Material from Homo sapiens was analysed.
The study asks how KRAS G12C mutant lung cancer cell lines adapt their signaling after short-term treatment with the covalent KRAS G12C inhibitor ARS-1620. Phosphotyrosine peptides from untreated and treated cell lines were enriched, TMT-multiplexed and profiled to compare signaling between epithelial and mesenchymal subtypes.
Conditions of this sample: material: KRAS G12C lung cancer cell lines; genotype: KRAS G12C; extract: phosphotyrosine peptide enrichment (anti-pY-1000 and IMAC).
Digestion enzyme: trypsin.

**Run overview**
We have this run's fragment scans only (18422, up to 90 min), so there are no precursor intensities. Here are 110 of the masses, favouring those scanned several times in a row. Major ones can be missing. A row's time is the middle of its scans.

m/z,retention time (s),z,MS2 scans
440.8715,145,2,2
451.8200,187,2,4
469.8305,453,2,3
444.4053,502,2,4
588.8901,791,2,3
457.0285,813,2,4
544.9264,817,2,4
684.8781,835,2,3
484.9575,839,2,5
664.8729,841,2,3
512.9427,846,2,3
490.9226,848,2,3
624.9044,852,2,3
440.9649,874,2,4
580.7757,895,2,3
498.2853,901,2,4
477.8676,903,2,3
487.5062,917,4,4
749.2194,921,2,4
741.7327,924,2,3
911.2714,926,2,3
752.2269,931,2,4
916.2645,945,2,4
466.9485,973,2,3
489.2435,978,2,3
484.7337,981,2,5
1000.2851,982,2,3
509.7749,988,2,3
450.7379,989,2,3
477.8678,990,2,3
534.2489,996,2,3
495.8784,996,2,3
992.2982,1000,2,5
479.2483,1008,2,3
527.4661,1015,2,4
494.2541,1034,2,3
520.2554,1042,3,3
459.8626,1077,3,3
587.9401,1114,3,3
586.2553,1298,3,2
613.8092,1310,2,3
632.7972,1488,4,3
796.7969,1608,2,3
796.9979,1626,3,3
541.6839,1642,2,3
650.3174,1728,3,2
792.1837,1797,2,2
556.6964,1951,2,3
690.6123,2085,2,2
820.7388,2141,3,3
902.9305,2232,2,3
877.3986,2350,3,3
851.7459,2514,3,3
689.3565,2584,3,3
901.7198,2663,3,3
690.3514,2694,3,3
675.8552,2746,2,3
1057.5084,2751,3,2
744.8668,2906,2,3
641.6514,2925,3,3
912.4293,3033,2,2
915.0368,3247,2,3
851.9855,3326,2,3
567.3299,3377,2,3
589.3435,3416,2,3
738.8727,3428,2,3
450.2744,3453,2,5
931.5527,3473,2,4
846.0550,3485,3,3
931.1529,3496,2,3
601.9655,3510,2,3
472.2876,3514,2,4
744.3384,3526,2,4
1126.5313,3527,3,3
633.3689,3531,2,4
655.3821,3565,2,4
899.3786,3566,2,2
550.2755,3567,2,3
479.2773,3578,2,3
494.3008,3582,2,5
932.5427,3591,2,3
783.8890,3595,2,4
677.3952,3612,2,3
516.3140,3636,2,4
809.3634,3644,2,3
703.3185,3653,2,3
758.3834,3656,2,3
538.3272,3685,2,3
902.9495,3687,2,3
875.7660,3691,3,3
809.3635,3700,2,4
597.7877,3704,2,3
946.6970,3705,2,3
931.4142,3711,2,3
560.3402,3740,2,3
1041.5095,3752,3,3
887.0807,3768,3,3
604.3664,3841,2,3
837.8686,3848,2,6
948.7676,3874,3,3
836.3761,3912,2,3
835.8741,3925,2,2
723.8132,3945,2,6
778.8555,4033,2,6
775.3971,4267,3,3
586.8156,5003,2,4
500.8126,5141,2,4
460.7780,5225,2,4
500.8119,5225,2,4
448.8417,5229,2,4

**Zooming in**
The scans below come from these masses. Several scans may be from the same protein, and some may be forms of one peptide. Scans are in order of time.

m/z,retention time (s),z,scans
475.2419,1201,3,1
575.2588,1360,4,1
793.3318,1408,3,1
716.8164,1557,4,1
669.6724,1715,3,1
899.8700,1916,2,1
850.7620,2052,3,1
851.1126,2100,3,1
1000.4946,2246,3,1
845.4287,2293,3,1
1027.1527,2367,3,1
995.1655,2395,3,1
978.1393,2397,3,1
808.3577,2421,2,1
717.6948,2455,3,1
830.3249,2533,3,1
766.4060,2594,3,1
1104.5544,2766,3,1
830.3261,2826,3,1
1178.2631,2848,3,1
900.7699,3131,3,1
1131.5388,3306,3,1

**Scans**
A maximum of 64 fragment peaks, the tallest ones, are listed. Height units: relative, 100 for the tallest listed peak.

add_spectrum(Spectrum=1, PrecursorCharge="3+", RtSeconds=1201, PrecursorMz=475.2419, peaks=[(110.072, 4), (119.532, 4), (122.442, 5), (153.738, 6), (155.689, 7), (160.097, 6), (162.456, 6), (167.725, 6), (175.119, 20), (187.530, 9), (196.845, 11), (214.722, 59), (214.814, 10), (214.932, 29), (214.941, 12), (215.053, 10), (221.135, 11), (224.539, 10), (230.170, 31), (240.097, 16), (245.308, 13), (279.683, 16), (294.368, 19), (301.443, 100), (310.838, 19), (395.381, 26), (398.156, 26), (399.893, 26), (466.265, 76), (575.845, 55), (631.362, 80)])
Proposed peptide: none found

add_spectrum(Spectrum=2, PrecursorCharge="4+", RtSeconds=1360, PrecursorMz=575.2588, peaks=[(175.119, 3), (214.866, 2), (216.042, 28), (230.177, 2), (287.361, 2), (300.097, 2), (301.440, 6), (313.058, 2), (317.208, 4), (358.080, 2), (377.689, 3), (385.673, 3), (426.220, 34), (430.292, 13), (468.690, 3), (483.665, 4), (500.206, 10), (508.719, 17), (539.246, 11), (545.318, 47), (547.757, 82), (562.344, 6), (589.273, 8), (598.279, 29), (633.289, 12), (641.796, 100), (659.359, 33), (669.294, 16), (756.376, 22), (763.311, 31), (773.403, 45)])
Proposed peptide: [+229.1629]-SLDNNY[+79.9663]STPNERGDHNR
Est. probability: 65%
Could also be: [+229.1629]-SLDNNYST[+79.9663]PNERGDHNR, probability 30%
The doubt is over which residue is modified.
Annotated peaks for the leading candidate:
175.119	y1
216.042	immonium Y(ph)
317.208	b1
358.080	internal-NY[+79.9663]
377.689	y6^2
426.220	y3
430.292	b2
539.246	y9-NH3^2
545.318	b3
547.757	y9^2
589.273	y10-H2O^2
598.279	y5
633.289	y11-NH3^2
641.796	y11^2
659.359	b4
669.294	internal-PNERGD
756.376	b5-NH3
763.311	y12^2
773.403	b5

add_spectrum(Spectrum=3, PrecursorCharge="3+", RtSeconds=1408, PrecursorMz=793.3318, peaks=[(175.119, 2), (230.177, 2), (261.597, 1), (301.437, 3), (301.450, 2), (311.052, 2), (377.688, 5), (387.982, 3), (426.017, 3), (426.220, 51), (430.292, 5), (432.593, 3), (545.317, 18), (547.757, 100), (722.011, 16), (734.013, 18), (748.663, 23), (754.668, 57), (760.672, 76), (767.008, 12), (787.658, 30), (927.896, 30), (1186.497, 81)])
Proposed peptide: [+229.1629]-SLDNNY[+79.9663]ST[+79.9663]PNERGDHNR
Est. probability: 80%
Could also be: [+229.1629]-SLDNNY[+79.9663]S[+79.9663]TPNERGDHNR, probability 5%
The doubt is over which residue is modified.
Annotated peaks for the leading candidate:
175.119	y1
377.688	y6^2
426.220	y3
545.317	b3
547.757	y9^2
760.672	parent-H3PO4^3
787.658	parent-NH3^3
927.896	b14-H3PO4^2
1186.497	b8-H3PO4

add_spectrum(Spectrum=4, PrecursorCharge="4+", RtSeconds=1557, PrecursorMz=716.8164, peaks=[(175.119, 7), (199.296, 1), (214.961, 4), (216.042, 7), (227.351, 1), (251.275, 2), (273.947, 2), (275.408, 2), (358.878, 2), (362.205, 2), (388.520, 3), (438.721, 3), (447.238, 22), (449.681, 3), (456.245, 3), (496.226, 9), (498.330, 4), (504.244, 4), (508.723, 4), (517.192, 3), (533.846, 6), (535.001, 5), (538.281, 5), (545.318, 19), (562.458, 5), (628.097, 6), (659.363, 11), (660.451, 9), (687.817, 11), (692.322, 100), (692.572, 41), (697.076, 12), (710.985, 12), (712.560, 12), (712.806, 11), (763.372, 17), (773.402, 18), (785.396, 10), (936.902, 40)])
Proposed peptide: [+229.1629]-SLDNNY[+79.9663]STPNERGDHNRT[+79.9663]LDR as its M+1 isotope
Est. probability: 50%
Could also be: [+229.1629]-SLDNNY[+79.9663]ST[+79.9663]PNERGDHNRTLDR as its M+1 isotope, probability 15%; [+229.1629]-SLDNNYST[+79.9663]PNERGDHNRT[+79.9663]LDR as its M+1 isotope, probability 5%; [+229.1629]-SLDNNY[+79.9663]S[+79.9663]TPNERGDHNRTLDR as its M+1 isotope, probability 5%
The doubt is over which residue is modified.
Annotated peaks for the leading candidate:
175.119	y1
216.042	immonium Y(ph)
447.238	y7-H3PO4^2
496.226	y7^2
545.318	b3
659.363	b4
773.402	b5
936.902	b14^2

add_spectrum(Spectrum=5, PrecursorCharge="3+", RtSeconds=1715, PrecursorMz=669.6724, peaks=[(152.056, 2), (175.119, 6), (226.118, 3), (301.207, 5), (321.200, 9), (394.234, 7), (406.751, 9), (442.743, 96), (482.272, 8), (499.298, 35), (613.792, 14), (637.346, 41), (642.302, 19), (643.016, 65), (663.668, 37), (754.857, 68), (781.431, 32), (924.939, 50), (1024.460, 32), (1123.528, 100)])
Proposed peptide: [+229.1629]-APSRQDVY[+79.9663]GPQPQVR
Est. probability: 99%
Could also be: nothing close
Annotated peaks:
175.119	y1
226.118	internal-PQ
301.207	b1
321.200	b4^2
442.743	b6^2
482.272	y4-NH3
499.298	y4
613.792	b8^2
642.302	b9^2
663.668	parent-H2O^3
754.857	b11^2
781.431	y7
1024.460	y8
1123.528	y9

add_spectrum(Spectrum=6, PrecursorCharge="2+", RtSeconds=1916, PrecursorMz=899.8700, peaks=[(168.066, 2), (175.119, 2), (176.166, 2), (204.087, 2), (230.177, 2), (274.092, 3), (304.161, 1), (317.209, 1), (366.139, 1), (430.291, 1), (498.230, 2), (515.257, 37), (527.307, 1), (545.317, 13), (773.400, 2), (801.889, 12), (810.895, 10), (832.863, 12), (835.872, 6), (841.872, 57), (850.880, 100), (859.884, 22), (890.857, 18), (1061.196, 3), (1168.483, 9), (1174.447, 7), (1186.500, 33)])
Proposed peptide: [+229.1629]-SLDNNY[+79.9663]ST[+79.9663]PNER
Est. probability: 80%
Could also be: [+229.1629]-SLDNNY[+79.9663]S[+79.9663]TPNER, probability 10%; [+229.1629]-SLDNNYS[+79.9663]T[+79.9663]PNER, probability 5%
The doubt is over which residue is modified.
Annotated peaks for the leading candidate:
175.119	y1
304.161	y2
317.209	b1
430.291	b2
498.230	y4-NH3
515.257	y4
527.307	b3-H2O
545.317	b3
773.400	b5
850.880	parent-H3PO4^2
890.857	parent-H2O^2
1186.500	b8-H3PO4

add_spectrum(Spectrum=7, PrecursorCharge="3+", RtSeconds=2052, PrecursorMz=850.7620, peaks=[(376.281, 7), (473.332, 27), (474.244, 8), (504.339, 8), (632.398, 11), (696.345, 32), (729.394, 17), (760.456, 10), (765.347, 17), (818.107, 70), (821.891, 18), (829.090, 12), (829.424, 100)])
Proposed peptide: [+229.1629]-EDSARVY[+79.9663]ENVGLM[+15.9949]QQQK[+229.1629] as its M+1 isotope
Est. probability: 85%
Could also be: [+229.1629]-EDS[+79.9663]ARVYENVGLM[+15.9949]QQQK[+229.1629] as its M+1 isotope, probability 5%
The doubt is over which residue is modified.
Annotated peaks for the leading candidate:
376.281	y1
474.244	b2
504.339	y2
632.398	y3
760.456	y4
765.347	b11^2
821.891	b12^2
829.090	parent-CH4SO^3
829.424	parent-CH4SO^3 M+1

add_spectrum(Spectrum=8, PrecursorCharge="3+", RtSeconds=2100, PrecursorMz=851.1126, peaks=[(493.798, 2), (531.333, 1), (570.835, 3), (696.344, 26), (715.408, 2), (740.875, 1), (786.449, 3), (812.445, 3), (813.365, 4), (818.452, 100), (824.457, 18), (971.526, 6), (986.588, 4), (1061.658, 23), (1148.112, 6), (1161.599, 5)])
Proposed peptide: [+229.1629]-K[+229.1629]NGNGGPGPY[+79.9663]VGQAGTATLPR as its M+1 isotope
Est. probability: 90%
Could also be: nothing close
Annotated peaks:
493.798	b6^2
570.835	b8^2
715.408	y7
740.875	b10^2
786.449	y8
971.526	y10
986.588	b6

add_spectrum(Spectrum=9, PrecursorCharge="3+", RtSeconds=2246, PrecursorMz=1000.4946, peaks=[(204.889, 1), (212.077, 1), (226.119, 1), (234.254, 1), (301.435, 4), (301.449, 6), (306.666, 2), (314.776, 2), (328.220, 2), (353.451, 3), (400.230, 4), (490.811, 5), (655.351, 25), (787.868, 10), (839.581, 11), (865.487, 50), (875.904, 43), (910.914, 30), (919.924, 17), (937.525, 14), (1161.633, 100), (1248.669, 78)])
Proposed peptide: [+229.1629]-M[+15.9949]K[+229.1629]DC[+57.0215]EY[+79.9663]QQISPGAAPLPASPGAR as its M+1 isotope
Est. probability: 60%
Could also be: nothing close
Annotated peaks:
226.119	internal-PGA
400.230	y4
655.351	y7
865.487	y9
875.904	b9^2
1161.633	y13
1248.669	y14

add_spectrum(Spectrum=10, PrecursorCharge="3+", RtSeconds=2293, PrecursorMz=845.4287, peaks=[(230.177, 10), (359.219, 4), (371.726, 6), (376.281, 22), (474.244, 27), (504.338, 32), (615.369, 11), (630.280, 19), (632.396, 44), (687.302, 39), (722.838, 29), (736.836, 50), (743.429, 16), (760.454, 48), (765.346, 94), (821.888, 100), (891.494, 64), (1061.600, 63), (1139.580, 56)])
Proposed peptide: [+229.1629]-EDSARVY[+79.9663]ENVGLMQQQK[+229.1629] as its M+1 isotope
Est. probability: 98%
Could also be: nothing close
Annotated peaks:
376.281	y1
474.244	b2
504.338	y2
615.369	y3-NH3
630.280	b8^2
632.396	y3
687.302	b9^2
736.836	b10^2
743.429	y4-NH3
760.454	y4
765.346	b11^2
821.888	b12^2
891.494	y5
1061.600	y7

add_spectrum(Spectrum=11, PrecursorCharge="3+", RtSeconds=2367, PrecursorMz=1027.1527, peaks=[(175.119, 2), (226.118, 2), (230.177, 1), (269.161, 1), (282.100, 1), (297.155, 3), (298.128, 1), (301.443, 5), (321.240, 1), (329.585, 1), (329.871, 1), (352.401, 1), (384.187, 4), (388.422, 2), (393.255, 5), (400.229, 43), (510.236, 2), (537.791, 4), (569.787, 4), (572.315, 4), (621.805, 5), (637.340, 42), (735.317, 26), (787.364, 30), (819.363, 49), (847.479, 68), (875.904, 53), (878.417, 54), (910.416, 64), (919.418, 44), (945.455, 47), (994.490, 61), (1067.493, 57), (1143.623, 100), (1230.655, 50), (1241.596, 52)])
Proposed peptide: [+229.1629]-M[+15.9949]K[+229.1629]DC[+57.0215]EY[+79.9663]QQISPGAAPLPAS[+79.9663]PGAR as its M+1 isotope
Est. probability: 90%
Could also be: nothing close
Annotated peaks:
175.119	y1
226.118	internal-PGA
297.155	internal-PGAA
400.229	y4
569.787	b5^2
572.315	y13-H3PO4^2
637.340	y7-H3PO4
735.317	y7
819.363	b8^2
847.479	y9-H3PO4
875.904	b9^2
910.416	b10-H2O^2
919.418	b10^2
945.455	y9
1067.493	b14^2
1143.623	y13-H3PO4
1230.655	y14-H3PO4
1241.596	y13

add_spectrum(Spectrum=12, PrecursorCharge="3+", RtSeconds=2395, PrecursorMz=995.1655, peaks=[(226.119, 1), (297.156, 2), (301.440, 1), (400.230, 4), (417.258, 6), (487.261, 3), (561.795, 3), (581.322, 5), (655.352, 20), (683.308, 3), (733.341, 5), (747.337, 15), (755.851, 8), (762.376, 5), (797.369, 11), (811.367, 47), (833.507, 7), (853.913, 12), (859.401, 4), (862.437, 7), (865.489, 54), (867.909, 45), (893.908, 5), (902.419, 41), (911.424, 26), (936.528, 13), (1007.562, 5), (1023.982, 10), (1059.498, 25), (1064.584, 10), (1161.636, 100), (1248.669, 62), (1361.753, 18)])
Proposed peptide: [+229.1629]-MK[+229.1629]DC[+57.0215]EY[+79.9663]QQISPGAAPLPASPGAR as its M+1 isotope
Est. probability: 99%
Could also be: nothing close
Annotated peaks:
226.119	internal-PGA
297.156	internal-PGAA
400.230	y4
417.258	b3^2
487.261	y5
561.795	b5^2
581.322	y13^2
655.352	y7
683.308	b6^2
747.337	b7^2
811.367	b8^2
833.507	b3
859.401	b9-NH3^2
865.489	y9
867.909	b9^2
902.419	b10-H2O^2
911.424	b10^2
936.528	y10
1007.562	y11
1023.982	b13^2
1059.498	b14^2
1064.584	y12
1161.636	y13
1248.669	y14
1361.753	y15

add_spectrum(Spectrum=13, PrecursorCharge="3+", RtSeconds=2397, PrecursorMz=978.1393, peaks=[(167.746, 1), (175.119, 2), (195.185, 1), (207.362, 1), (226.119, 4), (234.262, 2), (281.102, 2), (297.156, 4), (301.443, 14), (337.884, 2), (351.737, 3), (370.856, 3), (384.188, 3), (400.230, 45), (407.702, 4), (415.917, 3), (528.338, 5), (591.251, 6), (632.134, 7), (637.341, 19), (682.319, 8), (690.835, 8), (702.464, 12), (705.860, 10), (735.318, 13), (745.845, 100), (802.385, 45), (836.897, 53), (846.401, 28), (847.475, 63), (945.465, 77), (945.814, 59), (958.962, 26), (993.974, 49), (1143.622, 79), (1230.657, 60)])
Proposed peptide: [+229.1629]-K[+229.1629]DC[+57.0215]EY[+79.9663]QQISPGAAPLPAS[+79.9663]PGAR as its M+1 isotope
Est. probability: 90%
Could also be: nothing close
Annotated peaks:
175.119	y1
226.119	internal-PGA
297.156	internal-PGAA
351.737	b2^2
400.230	y4
637.341	y7-H3PO4
702.464	b2
735.318	y7
745.845	b7^2
802.385	b8^2
836.897	b9-H2O^2
847.475	y9-H3PO4
945.465	y9
993.974	b13^2
1143.622	y13-H3PO4
1230.657	y14-H3PO4

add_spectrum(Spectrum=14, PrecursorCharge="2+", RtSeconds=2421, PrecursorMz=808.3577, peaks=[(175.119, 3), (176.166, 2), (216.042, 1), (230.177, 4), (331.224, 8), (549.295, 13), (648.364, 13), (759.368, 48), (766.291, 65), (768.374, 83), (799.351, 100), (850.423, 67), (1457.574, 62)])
Proposed peptide: [+229.1629]-TMSVSDFNY[+79.9663]SR
Est. probability: 98%
Could also be: nothing close
Annotated peaks:
175.119	y1
216.042	immonium Y(ph)
331.224	b1
549.295	b3
648.364	b4
759.368	parent-H3PO4^2
766.291	y5
799.351	parent-H2O^2
850.423	b6

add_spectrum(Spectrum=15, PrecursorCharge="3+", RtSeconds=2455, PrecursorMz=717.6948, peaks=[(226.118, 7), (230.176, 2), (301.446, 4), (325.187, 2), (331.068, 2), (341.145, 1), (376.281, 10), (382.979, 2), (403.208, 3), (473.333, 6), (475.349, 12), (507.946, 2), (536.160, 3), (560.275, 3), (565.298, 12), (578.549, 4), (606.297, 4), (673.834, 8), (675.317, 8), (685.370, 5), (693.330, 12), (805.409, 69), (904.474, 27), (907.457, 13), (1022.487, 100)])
Proposed peptide: [+229.1629]-DSSSSLTDPQVSY[+79.9663]VK[+229.1629]
Est. probability: 99%
Could also be: nothing close
Annotated peaks:
226.118	internal-PQ
325.187	internal-PQV
331.068	internal-SY[+79.9663]
341.145	internal-DPQ
376.281	y1
403.208	y4^2
475.349	y2
565.298	y7^2
606.297	b4
675.317	b5-H2O
693.330	b5
805.409	y4
904.474	y5
907.457	b7
1022.487	b8

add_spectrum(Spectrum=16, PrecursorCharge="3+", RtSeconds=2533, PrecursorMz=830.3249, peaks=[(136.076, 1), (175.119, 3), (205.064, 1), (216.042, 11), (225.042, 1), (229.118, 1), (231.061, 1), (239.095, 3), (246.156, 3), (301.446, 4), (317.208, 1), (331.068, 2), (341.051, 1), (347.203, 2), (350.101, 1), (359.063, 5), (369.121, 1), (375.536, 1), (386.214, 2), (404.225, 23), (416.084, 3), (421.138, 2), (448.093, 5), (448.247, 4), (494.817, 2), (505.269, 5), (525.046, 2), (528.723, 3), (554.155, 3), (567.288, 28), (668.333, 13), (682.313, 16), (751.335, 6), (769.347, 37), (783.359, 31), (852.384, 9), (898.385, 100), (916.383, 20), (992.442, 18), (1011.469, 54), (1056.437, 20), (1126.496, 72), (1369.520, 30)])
Proposed peptide: [+229.1629]-SMGYDDLDY[+79.9663]GM[+15.9949]M[+15.9949]SDYGTAR
Est. probability: 98%
Could also be: nothing close
Annotated peaks:
136.076	immonium Y
175.119	y1
205.064	internal-GM[+15.9949]
216.042	immonium Y(ph)
229.118	internal-DL
231.061	internal-DD
246.156	y2
317.208	b1
331.068	internal-DY[+79.9663]-CO
347.203	y3
350.101	internal-M[+15.9949]SD
359.063	internal-DY[+79.9663]
386.214	y4-H2O
404.225	y4
416.084	internal-DY[+79.9663]G
448.093	internal-Y[+79.9663]GM[+15.9949]
448.247	b2
505.269	b3
567.288	y5
668.333	b4
682.313	y6
751.335	y7-H2O
769.347	y7
783.359	b5
852.384	y8-CH4SO
898.385	b6
916.383	y8
1011.469	b7
1056.437	y10-CH4SO
1126.496	b8
1369.520	b9

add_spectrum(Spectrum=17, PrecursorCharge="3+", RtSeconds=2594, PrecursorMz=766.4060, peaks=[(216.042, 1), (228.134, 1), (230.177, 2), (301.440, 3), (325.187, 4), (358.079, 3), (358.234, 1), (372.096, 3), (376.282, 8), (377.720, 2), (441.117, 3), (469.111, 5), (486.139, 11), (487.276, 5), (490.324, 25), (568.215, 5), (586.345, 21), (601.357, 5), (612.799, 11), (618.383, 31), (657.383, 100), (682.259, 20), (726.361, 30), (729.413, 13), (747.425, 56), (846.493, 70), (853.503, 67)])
Proposed peptide: [+229.1629]-QEVAPVQY[+79.9663]NIVEQNK[+229.1629]
Est. probability: 99%
Could also be: nothing close
Annotated peaks:
216.042	immonium Y(ph)
228.134	internal-VQ
358.234	b1
372.096	internal-QY[+79.9663]
376.282	y1
487.276	b2
490.324	y2
586.345	b3
601.357	y3-NH3
618.383	y3
657.383	b4
729.413	y4-H2O
747.425	y4
846.493	y5
853.503	b6

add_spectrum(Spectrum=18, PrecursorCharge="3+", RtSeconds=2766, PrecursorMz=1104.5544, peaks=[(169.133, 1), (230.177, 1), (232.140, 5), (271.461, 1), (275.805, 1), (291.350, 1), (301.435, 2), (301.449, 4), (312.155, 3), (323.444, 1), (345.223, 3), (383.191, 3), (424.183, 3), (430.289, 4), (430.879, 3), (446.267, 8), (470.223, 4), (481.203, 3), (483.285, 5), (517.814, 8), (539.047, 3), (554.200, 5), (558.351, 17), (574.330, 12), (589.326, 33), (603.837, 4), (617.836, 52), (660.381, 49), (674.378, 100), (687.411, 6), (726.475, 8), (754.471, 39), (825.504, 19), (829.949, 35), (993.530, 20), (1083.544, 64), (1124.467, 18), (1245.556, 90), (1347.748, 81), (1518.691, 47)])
Proposed peptide: [+229.1629]-TVQPVAM[+15.9949]GPDGLPVDASSVSNNY[+79.9663]IQTLGR
Est. probability: 90%
Could also be: nothing close
Annotated peaks:
232.140	y2
312.155	internal-PVD
345.223	y3
383.191	internal-PDGL
430.289	b2
446.267	y4
470.223	internal-PVDAS
558.351	b3
574.330	y5
687.411	y6
726.475	a5
754.471	b5
825.504	b6
1245.556	y10
1347.748	b12-CH4SO
1518.691	y13

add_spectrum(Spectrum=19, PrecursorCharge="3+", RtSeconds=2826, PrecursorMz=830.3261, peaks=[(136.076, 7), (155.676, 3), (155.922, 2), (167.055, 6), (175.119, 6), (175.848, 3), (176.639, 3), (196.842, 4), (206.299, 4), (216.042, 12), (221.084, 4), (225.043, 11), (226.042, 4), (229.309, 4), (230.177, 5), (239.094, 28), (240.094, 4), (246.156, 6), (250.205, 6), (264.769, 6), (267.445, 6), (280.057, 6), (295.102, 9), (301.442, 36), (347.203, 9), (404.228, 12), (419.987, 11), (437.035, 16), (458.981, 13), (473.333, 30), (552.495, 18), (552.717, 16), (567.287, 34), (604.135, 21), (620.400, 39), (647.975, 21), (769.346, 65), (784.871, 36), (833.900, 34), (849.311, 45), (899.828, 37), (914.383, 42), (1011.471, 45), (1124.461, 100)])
Proposed peptide: [+229.1629]-SM[+15.9949]GYDDLDY[+79.9663]GM[+15.9949]MSDYGTAR
Est. probability: 45%
Could also be: [+229.1629]-SM[+15.9949]GYDDLDY[+79.9663]GMM[+15.9949]SDYGTAR, probability 40%
The doubt is over which residue is modified.
Annotated peaks for the leading candidate:
136.076	immonium Y
175.119	y1
216.042	immonium Y(ph)
246.156	y2
347.203	y3
404.228	y4
567.287	y5
769.346	y7
914.383	b6

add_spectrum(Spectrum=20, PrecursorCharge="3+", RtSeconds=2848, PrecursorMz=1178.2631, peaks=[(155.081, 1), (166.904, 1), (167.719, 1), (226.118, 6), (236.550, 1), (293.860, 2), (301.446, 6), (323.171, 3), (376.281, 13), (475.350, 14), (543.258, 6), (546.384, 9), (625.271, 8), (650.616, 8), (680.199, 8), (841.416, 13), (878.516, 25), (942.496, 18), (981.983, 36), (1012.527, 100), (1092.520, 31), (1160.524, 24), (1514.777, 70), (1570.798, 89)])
Proposed peptide: [+229.1629]-GPTSGPQSAPQIYGPPQYNIQY[+79.9663]SSSAAVK[+229.1629] as its M+1 isotope
Est. probability: 30%
Could also be: [+229.1629]-GPTSGPQSAPQIYGPPQY[+79.9663]NIQYSSSAAVK[+229.1629] as its M+1 isotope, probability 20%; [+229.1629]-GPTSGPQSAPQIY[+79.9663]GPPQYNIQYSSSAAVK[+229.1629] as its M+1 isotope, probability 5%
The doubt is over which residue is modified.
Annotated peaks for the leading candidate:
155.081	internal-GP
226.118	internal-PQ
323.171	internal-PPQ
376.281	y1
475.350	y2
546.384	y3
878.516	y7
1012.527	b9
1570.798	b14

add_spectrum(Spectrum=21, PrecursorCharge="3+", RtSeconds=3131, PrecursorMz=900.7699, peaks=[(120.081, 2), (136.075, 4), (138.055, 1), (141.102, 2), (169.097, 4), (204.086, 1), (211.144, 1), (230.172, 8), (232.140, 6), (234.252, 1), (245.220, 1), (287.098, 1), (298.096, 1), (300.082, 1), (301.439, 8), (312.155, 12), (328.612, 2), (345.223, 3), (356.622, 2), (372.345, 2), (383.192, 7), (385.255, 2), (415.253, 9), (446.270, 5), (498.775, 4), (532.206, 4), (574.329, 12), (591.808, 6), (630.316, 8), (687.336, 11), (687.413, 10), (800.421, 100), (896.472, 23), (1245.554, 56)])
Compared with scan 18, the neutral mass is about 611.35 Da lighter. Shared peaks include scan 18's y2, y3, y4, y5, y6 and y10.
Proposed peptide: [+229.1629]-MGPDGLPVDASSVSNNY[+79.9663]IQTLGR
Est. probability: 85%
Could also be: nothing close
Annotated peaks:
136.075	immonium Y
211.144	internal-LP
232.140	y2
312.155	internal-PVD
345.223	y3
383.192	internal-PDGL
446.270	y4
574.329	y5
630.316	b4
687.336	b5
687.413	y6
800.421	b6
1245.554	y10

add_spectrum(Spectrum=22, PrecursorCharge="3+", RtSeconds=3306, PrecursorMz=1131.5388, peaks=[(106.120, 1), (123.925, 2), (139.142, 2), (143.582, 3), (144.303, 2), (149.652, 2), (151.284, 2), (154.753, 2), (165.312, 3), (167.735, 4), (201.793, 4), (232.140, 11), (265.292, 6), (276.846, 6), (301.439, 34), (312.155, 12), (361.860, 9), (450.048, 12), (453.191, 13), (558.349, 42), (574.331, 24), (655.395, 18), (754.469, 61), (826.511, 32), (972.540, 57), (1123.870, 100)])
Proposed peptide: [+229.1629]-TVQPVAM[+15.9949]GPDGLPVDASSVS[+79.9663]NNY[+79.9663]IQTLGR as its M+1 isotope
Est. probability: 15%
Could also be: [+229.1629]-TVQPVAM[+15.9949]GPDGLPVDASS[+79.9663]VSNNY[+79.9663]IQTLGR as its M+1 isotope, probability 15%; [+229.1629]-TVQPVAM[+15.9949]GPDGLPVDAS[+79.9663]SVSNNY[+79.9663]IQTLGR as its M+1 isotope, probability 15%
The doubt is over which residue is modified.
Annotated peaks for the leading candidate:
232.140	y2
312.155	internal-PVD
558.349	b3
574.331	y5
655.395	b4
754.469	b5
972.540	b7

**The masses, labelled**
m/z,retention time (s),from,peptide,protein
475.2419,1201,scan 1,unlabelled,-
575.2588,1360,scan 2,[+229.1629]-SLDNNY[+79.9663]STPNERGDHNR (site uncertain),CTNND1
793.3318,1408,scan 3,[+229.1629]-SLDNNY[+79.9663]ST[+79.9663]PNERGDHNR (site uncertain),CTNND1
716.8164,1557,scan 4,[+229.1629]-SLDNNY[+79.9663]STPNERGDHNRT[+79.9663]LDR as its M+1 isotope (only a guess),"CTNND1, if the peptide is right"
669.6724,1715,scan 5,[+229.1629]-APSRQDVY[+79.9663]GPQPQVR,CTNND1
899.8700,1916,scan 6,[+229.1629]-SLDNNY[+79.9663]ST[+79.9663]PNER (site uncertain),CTNND1
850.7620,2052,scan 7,[+229.1629]-EDSARVY[+79.9663]ENVGLM[+15.9949]QQQK[+229.1629] as its M+1 isotope (site uncertain),PTPN11
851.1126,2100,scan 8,[+229.1629]-K[+229.1629]NGNGGPGPY[+79.9663]VGQAGTATLPR as its M+1 isotope,CTNND1
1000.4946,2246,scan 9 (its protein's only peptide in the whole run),[+229.1629]-M[+15.9949]K[+229.1629]DC[+57.0215]EY[+79.9663]QQISPGAAPLPASPGAR as its M+1 isotope (uncertain),"ZDHHC18, if the peptide is right (rests on one peptide)"
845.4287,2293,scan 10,[+229.1629]-EDSARVY[+79.9663]ENVGLMQQQK[+229.1629] as its M+1 isotope,PTPN11
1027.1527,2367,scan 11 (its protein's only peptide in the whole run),[+229.1629]-M[+15.9949]K[+229.1629]DC[+57.0215]EY[+79.9663]QQISPGAAPLPAS[+79.9663]PGAR as its M+1 isotope,ZDHHC18 (rests on one peptide)
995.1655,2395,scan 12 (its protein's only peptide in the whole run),[+229.1629]-MK[+229.1629]DC[+57.0215]EY[+79.9663]QQISPGAAPLPASPGAR as its M+1 isotope,ZDHHC18 (rests on one peptide)
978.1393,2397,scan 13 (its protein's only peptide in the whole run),[+229.1629]-K[+229.1629]DC[+57.0215]EY[+79.9663]QQISPGAAPLPAS[+79.9663]PGAR as its M+1 isotope,ZDHHC18 (rests on one peptide)
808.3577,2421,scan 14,[+229.1629]-TMSVSDFNY[+79.9663]SR,ERBIN
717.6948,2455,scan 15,[+229.1629]-DSSSSLTDPQVSY[+79.9663]VK[+229.1629],FARP2
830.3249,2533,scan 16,[+229.1629]-SMGYDDLDY[+79.9663]GM[+15.9949]M[+15.9949]SDYGTAR,CTNND1
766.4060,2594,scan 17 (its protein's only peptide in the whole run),[+229.1629]-QEVAPVQY[+79.9663]NIVEQNK[+229.1629],ROBO1 (rests on one peptide)
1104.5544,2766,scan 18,[+229.1629]-TVQPVAM[+15.9949]GPDGLPVDASSVSNNY[+79.9663]IQTLGR,CTNND1
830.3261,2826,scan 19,[+229.1629]-SM[+15.9949]GYDDLDY[+79.9663]GM[+15.9949]MSDYGTAR (site uncertain),CTNND1
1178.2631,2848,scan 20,[+229.1629]-GPTSGPQSAPQIYGPPQYNIQY[+79.9663]SSSAAVK[+229.1629] as its M+1 isotope (only a guess),"ERBIN, if the peptide is right"
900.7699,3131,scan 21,[+229.1629]-MGPDGLPVDASSVSNNY[+79.9663]IQTLGR,CTNND1
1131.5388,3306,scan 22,[+229.1629]-TVQPVAM[+15.9949]GPDGLPVDASSVS[+79.9663]NNY[+79.9663]IQTLGR as its M+1 isotope (only a guess),"CTNND1, if the peptide is right"

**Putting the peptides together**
- Scans 2, 3, 5, 6, 8, 16, 18, 19 and 21: 7 peptides of Catenin delta-1 (CTNND1, O60716). These scans cover residues 152-180, 184-204, 250-264, 288-306 and 899-915 of its 968 residues. Scans 4 and 22 may belong here too.
- Scans 11, 12 and 13: 2 peptides of Palmitoyltransferase ZDHHC18 (ZDHHC18, Q9NUE0). These scans cover residues 1-23 of its 388 residues. Scan 9 may belong here too.